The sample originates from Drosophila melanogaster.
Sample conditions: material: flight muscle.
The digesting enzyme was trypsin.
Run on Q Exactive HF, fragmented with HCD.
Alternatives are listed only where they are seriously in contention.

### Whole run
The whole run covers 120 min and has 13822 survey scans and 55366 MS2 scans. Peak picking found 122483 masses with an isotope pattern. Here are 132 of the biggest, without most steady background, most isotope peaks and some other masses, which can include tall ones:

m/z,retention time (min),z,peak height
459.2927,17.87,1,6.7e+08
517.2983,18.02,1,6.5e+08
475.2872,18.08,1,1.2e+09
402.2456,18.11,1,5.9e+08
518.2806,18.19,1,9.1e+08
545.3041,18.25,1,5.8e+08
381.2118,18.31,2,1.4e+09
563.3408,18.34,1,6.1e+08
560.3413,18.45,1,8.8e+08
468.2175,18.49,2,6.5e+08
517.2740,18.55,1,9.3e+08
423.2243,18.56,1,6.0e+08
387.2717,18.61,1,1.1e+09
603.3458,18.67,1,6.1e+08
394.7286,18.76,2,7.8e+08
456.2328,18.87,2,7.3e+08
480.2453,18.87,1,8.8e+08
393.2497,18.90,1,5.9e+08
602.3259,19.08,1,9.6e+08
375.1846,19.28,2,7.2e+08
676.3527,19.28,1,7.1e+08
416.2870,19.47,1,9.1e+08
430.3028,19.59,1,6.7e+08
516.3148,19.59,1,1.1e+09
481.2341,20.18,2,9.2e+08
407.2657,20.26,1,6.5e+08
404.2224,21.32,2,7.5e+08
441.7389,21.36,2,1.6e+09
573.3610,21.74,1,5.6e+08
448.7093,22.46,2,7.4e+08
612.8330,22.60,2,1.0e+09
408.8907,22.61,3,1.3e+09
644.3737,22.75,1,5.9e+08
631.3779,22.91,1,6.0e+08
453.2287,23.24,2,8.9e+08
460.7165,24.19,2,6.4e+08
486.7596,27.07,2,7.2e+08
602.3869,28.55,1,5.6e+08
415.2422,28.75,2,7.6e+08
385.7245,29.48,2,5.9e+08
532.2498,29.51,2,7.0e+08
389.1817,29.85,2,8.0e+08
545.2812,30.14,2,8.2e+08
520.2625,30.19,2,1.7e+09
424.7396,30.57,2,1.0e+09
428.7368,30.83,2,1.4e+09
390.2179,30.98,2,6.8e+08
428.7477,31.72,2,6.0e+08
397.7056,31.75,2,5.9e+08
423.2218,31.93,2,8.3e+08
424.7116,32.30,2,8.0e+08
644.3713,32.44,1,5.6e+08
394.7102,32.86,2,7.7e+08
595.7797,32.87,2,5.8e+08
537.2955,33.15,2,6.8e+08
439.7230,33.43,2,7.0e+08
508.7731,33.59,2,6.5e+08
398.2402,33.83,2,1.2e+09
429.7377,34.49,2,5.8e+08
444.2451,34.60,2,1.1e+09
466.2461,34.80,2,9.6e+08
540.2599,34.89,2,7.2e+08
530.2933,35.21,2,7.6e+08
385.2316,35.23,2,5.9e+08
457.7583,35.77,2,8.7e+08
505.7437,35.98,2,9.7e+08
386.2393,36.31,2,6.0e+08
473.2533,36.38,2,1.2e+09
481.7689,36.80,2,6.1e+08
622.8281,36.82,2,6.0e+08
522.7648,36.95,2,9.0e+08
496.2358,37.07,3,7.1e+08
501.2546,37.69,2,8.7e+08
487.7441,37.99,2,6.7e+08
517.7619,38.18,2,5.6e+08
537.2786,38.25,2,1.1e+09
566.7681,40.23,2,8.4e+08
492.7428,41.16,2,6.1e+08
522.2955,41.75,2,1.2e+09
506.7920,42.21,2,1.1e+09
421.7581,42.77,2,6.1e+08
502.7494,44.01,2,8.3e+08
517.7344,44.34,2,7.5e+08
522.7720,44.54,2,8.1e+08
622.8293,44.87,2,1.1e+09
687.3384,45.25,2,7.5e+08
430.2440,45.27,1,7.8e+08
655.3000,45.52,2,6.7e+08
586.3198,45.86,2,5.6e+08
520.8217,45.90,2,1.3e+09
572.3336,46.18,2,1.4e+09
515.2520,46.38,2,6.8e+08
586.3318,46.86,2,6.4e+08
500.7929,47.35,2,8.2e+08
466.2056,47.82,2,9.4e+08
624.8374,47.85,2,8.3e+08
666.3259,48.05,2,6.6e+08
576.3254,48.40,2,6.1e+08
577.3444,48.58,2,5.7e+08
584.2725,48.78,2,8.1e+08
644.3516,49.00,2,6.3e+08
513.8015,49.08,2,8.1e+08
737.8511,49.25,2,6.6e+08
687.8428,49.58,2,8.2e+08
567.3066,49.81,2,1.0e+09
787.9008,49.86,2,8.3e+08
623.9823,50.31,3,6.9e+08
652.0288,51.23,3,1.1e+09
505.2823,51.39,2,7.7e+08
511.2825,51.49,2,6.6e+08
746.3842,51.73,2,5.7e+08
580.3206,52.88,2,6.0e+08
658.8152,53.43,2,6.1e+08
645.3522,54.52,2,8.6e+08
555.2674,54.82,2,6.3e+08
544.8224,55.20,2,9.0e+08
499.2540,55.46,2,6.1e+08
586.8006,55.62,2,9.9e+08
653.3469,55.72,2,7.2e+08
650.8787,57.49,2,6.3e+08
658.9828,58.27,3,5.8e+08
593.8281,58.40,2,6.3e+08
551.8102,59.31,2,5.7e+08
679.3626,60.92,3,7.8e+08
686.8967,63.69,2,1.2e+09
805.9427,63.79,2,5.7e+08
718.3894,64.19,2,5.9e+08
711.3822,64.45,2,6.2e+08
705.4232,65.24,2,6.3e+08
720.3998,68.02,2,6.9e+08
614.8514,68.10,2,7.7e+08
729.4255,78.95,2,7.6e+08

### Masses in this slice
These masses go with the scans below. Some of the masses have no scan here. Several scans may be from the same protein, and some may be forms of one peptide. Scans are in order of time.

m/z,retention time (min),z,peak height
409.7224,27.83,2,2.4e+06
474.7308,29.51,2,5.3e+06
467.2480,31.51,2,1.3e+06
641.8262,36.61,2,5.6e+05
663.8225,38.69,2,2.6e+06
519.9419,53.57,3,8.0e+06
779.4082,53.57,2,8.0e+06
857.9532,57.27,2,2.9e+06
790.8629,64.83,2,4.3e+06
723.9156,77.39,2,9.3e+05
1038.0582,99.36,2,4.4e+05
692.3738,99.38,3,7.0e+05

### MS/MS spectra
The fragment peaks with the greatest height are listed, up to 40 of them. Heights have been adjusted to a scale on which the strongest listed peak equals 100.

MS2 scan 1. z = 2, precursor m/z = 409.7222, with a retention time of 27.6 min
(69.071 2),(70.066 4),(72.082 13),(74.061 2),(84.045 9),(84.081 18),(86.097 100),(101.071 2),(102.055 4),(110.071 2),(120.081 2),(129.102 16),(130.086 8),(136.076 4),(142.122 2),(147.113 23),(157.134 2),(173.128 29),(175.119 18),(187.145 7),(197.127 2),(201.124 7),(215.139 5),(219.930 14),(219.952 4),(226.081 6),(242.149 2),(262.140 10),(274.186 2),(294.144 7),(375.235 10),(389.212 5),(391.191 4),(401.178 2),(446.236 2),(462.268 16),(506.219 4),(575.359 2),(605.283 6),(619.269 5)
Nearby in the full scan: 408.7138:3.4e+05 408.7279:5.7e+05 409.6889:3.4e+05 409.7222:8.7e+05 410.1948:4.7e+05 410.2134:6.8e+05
Rank 1: ENLSTVR
Confidence in the match: 85%
Protein: Eukaryotic translation initiation factor 3 subunit M (eIF3m, Q7JVI3)
Fragment ions:
(69.071 2) (?),(70.066 4) (?),(72.082 13) (V immonium),(74.061 2) (T immonium),(84.045 9) (E-H2O immonium),(84.081 18) (?),(86.097 100) (L/I immonium),(101.071 2) (?),(102.055 4) (a1),(110.071 2) (?),(120.081 2) (?),(129.102 16) (?),(130.086 8) (?),(136.076 4) (?),(142.122 2) (?),(147.113 23) (?),(157.134 2) (?),(173.128 29) (internal LS-CO),(175.119 18) (y1),(187.145 7) (?),(197.127 2) (?),(201.124 7) (internal LS),(215.139 5) (?),(219.930 14) (?),(219.952 4) (?),(226.081 6) (b2-H2O),(242.149 2) (?),(262.140 10) (?),(274.186 2) (y2),(294.144 7) (?),(375.235 10) (y3),(389.212 5) (?),(391.191 4) (?),(401.178 2) (?),(446.236 2) (?),(462.268 16) (y4),(506.219 4) (?),(575.359 2) (y5),(605.283 6) (?),(619.269 5) (?)

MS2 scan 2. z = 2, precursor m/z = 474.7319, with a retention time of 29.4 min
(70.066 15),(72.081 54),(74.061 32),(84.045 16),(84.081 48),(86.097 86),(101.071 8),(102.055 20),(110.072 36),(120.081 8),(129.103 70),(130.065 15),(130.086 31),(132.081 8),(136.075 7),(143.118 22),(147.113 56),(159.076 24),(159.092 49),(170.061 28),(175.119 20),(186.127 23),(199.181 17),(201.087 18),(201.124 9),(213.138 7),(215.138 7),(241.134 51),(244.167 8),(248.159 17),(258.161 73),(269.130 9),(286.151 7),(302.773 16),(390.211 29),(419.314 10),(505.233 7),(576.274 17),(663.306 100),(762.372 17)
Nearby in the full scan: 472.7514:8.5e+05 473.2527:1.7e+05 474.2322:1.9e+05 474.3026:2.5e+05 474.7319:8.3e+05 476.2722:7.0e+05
Rank 1: WVSADNTR
Confidence in the match: 99%
Protein: Lamin Dm0 (Lam, P08928)
Fragment ions:
(70.066 15) (?),(72.081 54) (V immonium),(74.061 32) (T immonium),(84.045 16) (?),(84.081 48) (?),(86.097 86) (?),(101.071 8) (?),(102.055 20) (?),(110.072 36) (?),(120.081 8) (?),(129.103 70) (?),(130.065 15) (?),(130.086 31) (?),(132.081 8) (?),(136.075 7) (?),(143.118 22) (?),(147.113 56) (?),(159.076 24) (?),(159.092 49) (W immonium),(170.061 28) (?),(175.119 20) (y1),(186.127 23) (?),(199.181 17) (?),(201.087 18) (?),(201.124 9) (?),(213.138 7) (?),(215.138 7) (?),(241.134 51) (?),(244.167 8) (?),(248.159 17) (?),(258.161 73) (a2),(269.130 9) (?),(286.151 7) (b2),(302.773 16) (?),(390.211 29) (y3),(419.314 10) (?),(505.233 7) (y4),(576.274 17) (y5),(663.306 100) (y6),(762.372 17) (y7)

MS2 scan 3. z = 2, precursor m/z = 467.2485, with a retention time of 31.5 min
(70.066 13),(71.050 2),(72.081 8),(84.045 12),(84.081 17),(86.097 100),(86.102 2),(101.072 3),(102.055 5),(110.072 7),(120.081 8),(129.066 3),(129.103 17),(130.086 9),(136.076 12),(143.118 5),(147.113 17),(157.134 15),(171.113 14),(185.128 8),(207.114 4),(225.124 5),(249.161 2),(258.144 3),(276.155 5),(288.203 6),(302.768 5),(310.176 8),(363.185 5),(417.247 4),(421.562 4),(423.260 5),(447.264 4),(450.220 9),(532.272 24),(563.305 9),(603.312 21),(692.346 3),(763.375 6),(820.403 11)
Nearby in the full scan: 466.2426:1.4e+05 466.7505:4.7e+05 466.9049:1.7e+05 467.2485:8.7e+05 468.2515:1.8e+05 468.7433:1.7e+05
Rank 1: LGAEISSEK
Confidence in the match: 99%
Protein: Eukaryotic translation initiation factor 3 subunit M (eIF3m, Q7JVI3)
Fragment ions:
(70.066 13) (?),(71.050 2) (?),(72.081 8) (?),(84.045 12) (E-H2O immonium),(84.081 17) (K-NH3 immonium),(86.097 100) (L/I immonium),(86.102 2) (?),(101.072 3) (internal GA-CO),(102.055 5) (E immonium),(110.072 7) (?),(120.081 8) (?),(129.066 3) (internal GA),(129.103 17) (y1-H2O),(130.086 9) (y1-NH3),(136.076 12) (?),(143.118 5) (a2),(147.113 17) (y1),(157.134 15) (?),(171.113 14) (b2),(185.128 8) (?),(207.114 4) (?),(225.124 5) (?),(249.161 2) (?),(258.144 3) (y2-H2O),(276.155 5) (y2),(288.203 6) (?),(302.768 5) (?),(310.176 8) (?),(363.185 5) (y3),(417.247 4) (?),(421.562 4) (?),(423.260 5) (?),(447.264 4) (?),(450.220 9) (y4),(532.272 24) (?),(563.305 9) (y5),(603.312 21) (?),(692.346 3) (y6),(763.375 6) (y7),(820.403 11) (y8)

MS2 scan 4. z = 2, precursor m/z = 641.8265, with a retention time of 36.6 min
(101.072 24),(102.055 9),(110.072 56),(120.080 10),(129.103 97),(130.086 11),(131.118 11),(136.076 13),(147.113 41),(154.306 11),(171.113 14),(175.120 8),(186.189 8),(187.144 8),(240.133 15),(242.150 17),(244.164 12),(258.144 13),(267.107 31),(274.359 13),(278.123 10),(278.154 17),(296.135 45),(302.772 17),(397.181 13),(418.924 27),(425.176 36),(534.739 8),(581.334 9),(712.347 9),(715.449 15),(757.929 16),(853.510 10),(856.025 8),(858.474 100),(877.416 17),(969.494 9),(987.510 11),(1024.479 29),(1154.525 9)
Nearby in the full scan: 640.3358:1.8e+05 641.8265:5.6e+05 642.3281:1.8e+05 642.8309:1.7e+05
Rank 1: ASHEPPSSLVMK
Confidence in the match: 90%
Protein: Lamin Dm0 (Lam, P08928)
Fragment ions:
(101.072 24) (?),(102.055 9) (E immonium),(110.072 56) (H immonium),(120.080 10) (?),(129.103 97) (y1-H2O),(130.086 11) (y1-NH3),(131.118 11) (?),(136.076 13) (?),(147.113 41) (y1),(154.306 11) (?),(171.113 14) (?),(175.120 8) (?),(186.189 8) (?),(187.144 8) (?),(240.133 15) (?),(242.150 17) (?),(244.164 12) (?),(258.144 13) (?),(267.107 31) (internal HE),(274.359 13) (?),(278.123 10) (b3-H2O),(278.154 17) (y2),(296.135 45) (b3),(302.772 17) (?),(397.181 13) (b8 2+),(418.924 27) (?),(425.176 36) (b4),(534.739 8) (?),(581.334 9) (?),(712.347 9) (?),(715.449 15) (?),(757.929 16) (?),(853.510 10) (?),(856.025 8) (?),(858.474 100) (y8),(877.416 17) (?),(969.494 9) (y9-H2O),(987.510 11) (y9),(1024.479 29) (?),(1154.525 9) (?)

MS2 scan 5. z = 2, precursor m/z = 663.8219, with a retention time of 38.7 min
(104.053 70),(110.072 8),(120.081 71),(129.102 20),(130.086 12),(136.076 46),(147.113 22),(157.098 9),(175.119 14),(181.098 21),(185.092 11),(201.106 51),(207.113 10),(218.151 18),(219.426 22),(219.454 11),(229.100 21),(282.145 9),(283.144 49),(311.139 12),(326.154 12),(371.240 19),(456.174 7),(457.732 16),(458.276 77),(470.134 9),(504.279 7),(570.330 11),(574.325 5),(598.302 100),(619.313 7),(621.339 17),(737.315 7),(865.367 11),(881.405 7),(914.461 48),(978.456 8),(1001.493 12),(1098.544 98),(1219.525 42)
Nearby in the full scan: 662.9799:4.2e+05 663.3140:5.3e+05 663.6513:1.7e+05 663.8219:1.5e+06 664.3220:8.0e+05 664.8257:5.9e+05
Rank 1: MPPSPNEDQIAK
Confidence in the match: 99%
Protein: GEO08987p1 (Dmel\CG5323, Q7JVK8)
Fragment ions:
(104.053 70) (M immonium),(110.072 8) (?),(120.081 71) (?),(129.102 20) (y1-H2O),(130.086 12) (y1-NH3),(136.076 46) (?),(147.113 22) (y1),(157.098 9) (internal PS-CO),(175.119 14) (?),(181.098 21) (?),(185.092 11) (internal PS),(201.106 51) (a2),(207.113 10) (?),(218.151 18) (y2),(219.426 22) (?),(219.454 11) (?),(229.100 21) (b2),(282.145 9) (internal PPS),(283.144 49) (?),(311.139 12) (?),(326.154 12) (b3),(371.240 19) (?),(456.174 7) (internal PNED),(457.732 16) (y8 2+),(458.276 77) (?),(470.134 9) (?),(504.279 7) (?),(570.330 11) (?),(574.325 5) (y5),(598.302 100) (y11 2+),(619.313 7) (?),(621.339 17) (?),(737.315 7) (?),(865.367 11) (?),(881.405 7) (?),(914.461 48) (y8),(978.456 8) (?),(1001.493 12) (y9),(1098.544 98) (y10),(1219.525 42) (?)

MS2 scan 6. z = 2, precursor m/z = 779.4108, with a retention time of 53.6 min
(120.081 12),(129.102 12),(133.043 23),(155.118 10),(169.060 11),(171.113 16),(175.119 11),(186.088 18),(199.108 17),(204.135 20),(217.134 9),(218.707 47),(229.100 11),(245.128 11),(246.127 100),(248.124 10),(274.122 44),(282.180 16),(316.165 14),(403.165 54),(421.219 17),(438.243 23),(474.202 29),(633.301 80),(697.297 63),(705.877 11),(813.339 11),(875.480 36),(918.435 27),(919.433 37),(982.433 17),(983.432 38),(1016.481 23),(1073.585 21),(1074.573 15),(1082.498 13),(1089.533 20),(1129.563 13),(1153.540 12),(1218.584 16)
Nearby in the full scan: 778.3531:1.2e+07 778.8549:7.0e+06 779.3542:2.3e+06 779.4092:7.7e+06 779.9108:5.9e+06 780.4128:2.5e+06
Rank 1: FPALLSHQESMIGK
Confidence in the match: 90%
Protein: Large ribosomal subunit protein uL1 (RpL10Ab, Q9VTP4)
Fragment ions:
(120.081 12) (F immonium),(129.102 12) (y1-H2O),(133.043 23) (?),(155.118 10) (?),(169.060 11) (?),(171.113 16) (?),(175.119 11) (?),(186.088 18) (?),(199.108 17) (?),(204.135 20) (y2),(217.134 9) (a2),(218.707 47) (?),(229.100 11) (?),(245.128 11) (b2),(246.127 100) (?),(248.124 10) (?),(274.122 44) (?),(282.180 16) (?),(316.165 14) (b3),(403.165 54) (?),(421.219 17) (?),(438.243 23) (?),(474.202 29) (?),(633.301 80) (?),(697.297 63) (?),(705.877 11) (y13 2+),(813.339 11) (?),(875.480 36) (?),(918.435 27) (?),(919.433 37) (?),(982.433 17) (?),(983.432 38) (?),(1016.481 23) (y9),(1073.585 21) (?),(1074.573 15) (?),(1082.498 13) (?),(1089.533 20) (?),(1129.563 13) (y10),(1153.540 12) (?),(1218.584 16) (?)
Looks chimeric with: C[+57.0215]LEAVGLDPDM[+15.9949]YR/2 at m/z 777.85, with y1 175.119, b2 274.122, b3 403.165, b4 474.202, y5 697.297, y8 982.433

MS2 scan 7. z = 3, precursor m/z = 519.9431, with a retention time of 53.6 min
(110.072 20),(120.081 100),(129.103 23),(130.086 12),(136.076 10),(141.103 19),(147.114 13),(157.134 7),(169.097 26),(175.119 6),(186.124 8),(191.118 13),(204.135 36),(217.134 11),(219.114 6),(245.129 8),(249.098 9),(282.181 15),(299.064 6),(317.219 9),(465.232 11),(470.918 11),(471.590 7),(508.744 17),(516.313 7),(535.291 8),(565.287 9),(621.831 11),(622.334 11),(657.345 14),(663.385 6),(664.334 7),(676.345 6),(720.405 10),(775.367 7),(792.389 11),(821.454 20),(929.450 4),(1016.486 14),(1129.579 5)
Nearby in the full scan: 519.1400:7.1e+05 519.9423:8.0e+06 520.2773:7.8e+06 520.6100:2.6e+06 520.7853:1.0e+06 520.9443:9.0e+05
Same neutral mass as scan 6, at another charge and at about the same time. The peaks in common include that scan's b2, y2, y9 and y10.
Rank 1: FPALLSHQESMIGK
Confidence in the match: 99%
Protein: Large ribosomal subunit protein uL1 (RpL10Ab, Q9VTP4)
Fragment ions:
(110.072 20) (H immonium),(120.081 100) (F immonium),(129.103 23) (y1-H2O),(130.086 12) (y1-NH3),(136.076 10) (?),(141.103 19) (internal PA-CO),(147.114 13) (y1),(157.134 7) (?),(169.097 26) (internal PA),(175.119 6) (?),(186.124 8) (y2-H2O),(191.118 13) (?),(204.135 36) (y2),(217.134 11) (a2),(219.114 6) (?),(245.129 8) (b2),(249.098 9) (?),(282.181 15) (internal PAL),(299.064 6) (?),(317.219 9) (y3),(465.232 11) (y8 2+),(470.918 11) (y13 3+),(471.590 7) (?),(508.744 17) (y9 2+),(516.313 7) (?),(535.291 8) (y5),(565.287 9) (y10 2+),(621.831 11) (y11 2+),(622.334 11) (y11 2+ M+1),(657.345 14) (y12 2+),(663.385 6) (?),(664.334 7) (y6),(676.345 6) (?),(720.405 10) (?),(775.367 7) (y7-NH3),(792.389 11) (y7),(821.454 20) (?),(929.450 4) (y8),(1016.486 14) (y9),(1129.579 5) (y10)

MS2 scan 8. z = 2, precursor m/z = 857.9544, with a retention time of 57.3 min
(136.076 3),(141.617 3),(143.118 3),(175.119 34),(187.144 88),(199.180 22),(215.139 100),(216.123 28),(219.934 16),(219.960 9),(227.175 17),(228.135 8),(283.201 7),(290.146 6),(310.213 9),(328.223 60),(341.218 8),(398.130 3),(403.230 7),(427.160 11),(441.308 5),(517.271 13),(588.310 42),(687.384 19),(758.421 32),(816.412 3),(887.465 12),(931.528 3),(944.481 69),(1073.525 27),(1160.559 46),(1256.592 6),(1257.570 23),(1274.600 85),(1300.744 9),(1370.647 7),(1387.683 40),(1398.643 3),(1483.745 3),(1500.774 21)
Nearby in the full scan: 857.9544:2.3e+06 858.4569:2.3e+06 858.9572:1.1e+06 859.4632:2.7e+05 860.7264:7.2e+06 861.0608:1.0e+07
Rank 1: TILLNSEGEAVANLDR
Confidence in the match: 99%
Protein: Lamin Dm0 (Lam, P08928)
Fragment ions:
(136.076 3) (?),(141.617 3) (?),(143.118 3) (?),(175.119 34) (y1),(187.144 88) (a2),(199.180 22) (internal IL-CO),(215.139 100) (b2),(216.123 28) (?),(219.934 16) (?),(219.960 9) (?),(227.175 17) (internal IL),(228.135 8) (internal LN),(283.201 7) (?),(290.146 6) (y2),(310.213 9) (b3-H2O),(328.223 60) (b3),(341.218 8) (internal LLN),(398.130 3) (?),(403.230 7) (y3),(427.160 11) (?),(441.308 5) (b4),(517.271 13) (y4),(588.310 42) (y5),(687.384 19) (y6),(758.421 32) (y7),(816.412 3) (?),(887.465 12) (y8),(931.528 3) (?),(944.481 69) (y9),(1073.525 27) (y10),(1160.559 46) (y11),(1256.592 6) (y12-H2O),(1257.570 23) (y12-NH3),(1274.600 85) (y12),(1300.744 9) (?),(1370.647 7) (y13-NH3),(1387.683 40) (y13),(1398.643 3) (?),(1483.745 3) (y14-NH3),(1500.774 21) (y14)

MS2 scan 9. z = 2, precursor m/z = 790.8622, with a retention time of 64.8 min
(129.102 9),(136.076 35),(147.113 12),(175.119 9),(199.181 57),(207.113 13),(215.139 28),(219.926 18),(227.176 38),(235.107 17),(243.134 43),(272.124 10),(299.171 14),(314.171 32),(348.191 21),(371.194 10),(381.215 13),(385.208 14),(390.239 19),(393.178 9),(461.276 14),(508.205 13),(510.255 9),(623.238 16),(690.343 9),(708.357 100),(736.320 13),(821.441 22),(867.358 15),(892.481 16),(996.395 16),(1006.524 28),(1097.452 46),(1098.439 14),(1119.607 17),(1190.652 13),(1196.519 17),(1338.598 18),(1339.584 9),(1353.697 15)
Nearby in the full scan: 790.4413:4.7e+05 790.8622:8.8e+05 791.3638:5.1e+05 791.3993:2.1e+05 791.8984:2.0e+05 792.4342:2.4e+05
Rank 1: IEAAVTEMIDDMDK
Confidence in the match: 99%
Protein: GEO08987p1 (Dmel\CG5323, Q7JVK8)
Fragment ions:
(129.102 9) (y1-H2O),(136.076 35) (?),(147.113 12) (y1),(175.119 9) (?),(199.181 57) (?),(207.113 13) (?),(215.139 28) (a2),(219.926 18) (?),(227.176 38) (?),(235.107 17) (?),(243.134 43) (b2),(272.124 10) (internal EAA),(299.171 14) (?),(314.171 32) (b3),(348.191 21) (?),(371.194 10) (internal EAAV),(381.215 13) (?),(385.208 14) (b4),(390.239 19) (?),(393.178 9) (y3),(461.276 14) (?),(508.205 13) (y4),(510.255 9) (?),(623.238 16) (y5),(690.343 9) (?),(708.357 100) (?),(736.320 13) (y6),(821.441 22) (?),(867.358 15) (y7),(892.481 16) (?),(996.395 16) (y8),(1006.524 28) (?),(1097.452 46) (y9),(1098.439 14) (?),(1119.607 17) (?),(1190.652 13) (?),(1196.519 17) (y10),(1338.598 18) (y12),(1339.584 9) (?),(1353.697 15) (?)
Looks chimeric with: IIYALNALPTESFK/2 at m/z 790.44, with b2 227.176, y3 381.215, b3 390.239, b4 461.276, y4 510.255, y6 708.357, y7 821.441, y8 892.481, y9 1006.524, y10 1119.607, y12 1353.697

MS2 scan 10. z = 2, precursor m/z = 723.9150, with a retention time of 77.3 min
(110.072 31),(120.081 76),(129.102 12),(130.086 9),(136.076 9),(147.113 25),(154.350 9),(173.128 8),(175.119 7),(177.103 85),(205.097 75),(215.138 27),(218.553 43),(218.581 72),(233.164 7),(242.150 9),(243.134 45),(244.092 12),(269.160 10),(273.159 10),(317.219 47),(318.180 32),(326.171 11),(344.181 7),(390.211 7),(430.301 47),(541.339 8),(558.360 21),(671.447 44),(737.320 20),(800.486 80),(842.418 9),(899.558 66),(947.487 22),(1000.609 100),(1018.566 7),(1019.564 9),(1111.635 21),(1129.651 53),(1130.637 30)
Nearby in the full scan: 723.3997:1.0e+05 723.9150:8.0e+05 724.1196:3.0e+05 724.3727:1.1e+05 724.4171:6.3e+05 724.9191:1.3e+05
Rank 1: GFLETVELQIGLK
Confidence in the match: 99%
Protein: Large ribosomal subunit protein uL1 (RpL10Ab, Q9VTP4)
Fragment ions:
(110.072 31) (?),(120.081 76) (F immonium),(129.102 12) (y1-H2O),(130.086 9) (y1-NH3),(136.076 9) (?),(147.113 25) (y1),(154.350 9) (?),(173.128 8) (?),(175.119 7) (?),(177.103 85) (a2),(205.097 75) (b2),(215.138 27) (internal LE-CO),(218.553 43) (?),(218.581 72) (?),(233.164 7) (?),(242.150 9) (internal LQ),(243.134 45) (internal LE),(244.092 12) (?),(269.160 10) (?),(273.159 10) (?),(317.219 47) (y3),(318.180 32) (b3),(326.171 11) (internal LET-H2O),(344.181 7) (internal LET),(390.211 7) (?),(430.301 47) (y4),(541.339 8) (y5-NH3),(558.360 21) (y5),(671.447 44) (y6),(737.320 20) (?),(800.486 80) (y7),(842.418 9) (?),(899.558 66) (y8),(947.487 22) (?),(1000.609 100) (y9),(1018.566 7) (?),(1019.564 9) (?),(1111.635 21) (y10-H2O),(1129.651 53) (y10),(1130.637 30) (?)

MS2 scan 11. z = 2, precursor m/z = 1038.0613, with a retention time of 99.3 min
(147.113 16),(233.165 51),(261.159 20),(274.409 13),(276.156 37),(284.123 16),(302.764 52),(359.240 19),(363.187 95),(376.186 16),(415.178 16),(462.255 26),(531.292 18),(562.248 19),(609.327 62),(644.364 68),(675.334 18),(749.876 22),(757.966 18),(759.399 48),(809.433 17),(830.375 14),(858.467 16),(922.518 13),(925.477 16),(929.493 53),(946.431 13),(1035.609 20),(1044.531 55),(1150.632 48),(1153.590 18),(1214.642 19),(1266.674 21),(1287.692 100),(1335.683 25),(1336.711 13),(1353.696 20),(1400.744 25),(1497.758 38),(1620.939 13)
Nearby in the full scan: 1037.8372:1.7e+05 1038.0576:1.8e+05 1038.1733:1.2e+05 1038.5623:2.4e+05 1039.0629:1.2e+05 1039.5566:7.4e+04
Rank 1: FLEGDLIHDLLSIFVSEK
Confidence in the match: 99%
Protein: Eukaryotic translation initiation factor 3 subunit M (eIF3m, Q7JVI3)
Fragment ions:
(147.113 16) (y1),(233.165 51) (a2),(261.159 20) (b2),(274.409 13) (?),(276.156 37) (y2),(284.123 16) (?),(302.764 52) (?),(359.240 19) (?),(363.187 95) (y3),(376.186 16) (?),(415.178 16) (?),(462.255 26) (y4),(531.292 18) (?),(562.248 19) (b5),(609.327 62) (y5),(644.364 68) (?),(675.334 18) (b6),(749.876 22) (?),(757.966 18) (?),(759.399 48) (?),(809.433 17) (y7),(830.375 14) (?),(858.467 16) (?),(922.518 13) (y8),(925.477 16) (b8),(929.493 53) (?),(946.431 13) (?),(1035.609 20) (y9),(1044.531 55) (?),(1150.632 48) (y10),(1153.590 18) (b10),(1214.642 19) (?),(1266.674 21) (b11),(1287.692 100) (y11),(1335.683 25) (b12-H2O),(1336.711 13) (?),(1353.696 20) (b12),(1400.744 25) (?),(1497.758 38) (?),(1620.939 13) (?)

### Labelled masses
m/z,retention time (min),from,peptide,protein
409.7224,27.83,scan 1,ENLSTVR,eIF3m
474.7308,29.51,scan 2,WVSADNTR,Lam
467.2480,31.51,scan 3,LGAEISSEK,eIF3m
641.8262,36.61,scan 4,ASHEPPSSLVMK,Lam
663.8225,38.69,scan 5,MPPSPNEDQIAK,GEO08987p1 (Q7JVK8)
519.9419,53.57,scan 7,FPALLSHQESMIGK,RpL10Ab
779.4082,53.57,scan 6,FPALLSHQESMIGK,RpL10Ab
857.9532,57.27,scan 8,TILLNSEGEAVANLDR,Lam
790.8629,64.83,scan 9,IEAAVTEMIDDMDK,GEO08987p1 (Q7JVK8)
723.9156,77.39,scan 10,GFLETVELQIGLK,RpL10Ab
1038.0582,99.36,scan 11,FLEGDLIHDLLSIFVSEK,eIF3m
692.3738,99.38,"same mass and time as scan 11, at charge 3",FLEGDLIHDLLSIFVSEK,eIF3m

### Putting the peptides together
- Scans 1, 3 and 11: 3 peptides of Eukaryotic translation initiation factor 3 subunit M (eIF3m, Q7JVI3). These scans cover residues 26-34, 232-249 and 360-366 of its 387 residues.
- Scans 2, 4 and 8: 3 peptides of Lamin Dm0 (Lam, P08928). These scans cover residues 538-549 and 553-576 of its 622 residues.
- Scans 5 and 9: 2 peptides of GEO08987p1 (Dmel\CG5323, Q7JVK8). These scans cover residues 9-22 and 94-105 of its 146 residues.
- Scans 6, 7 and 10: 2 peptides of Large ribosomal subunit protein uL1 (RpL10Ab, Q9VTP4). These scans cover residues 27-39 and 134-147 of its 217 residues.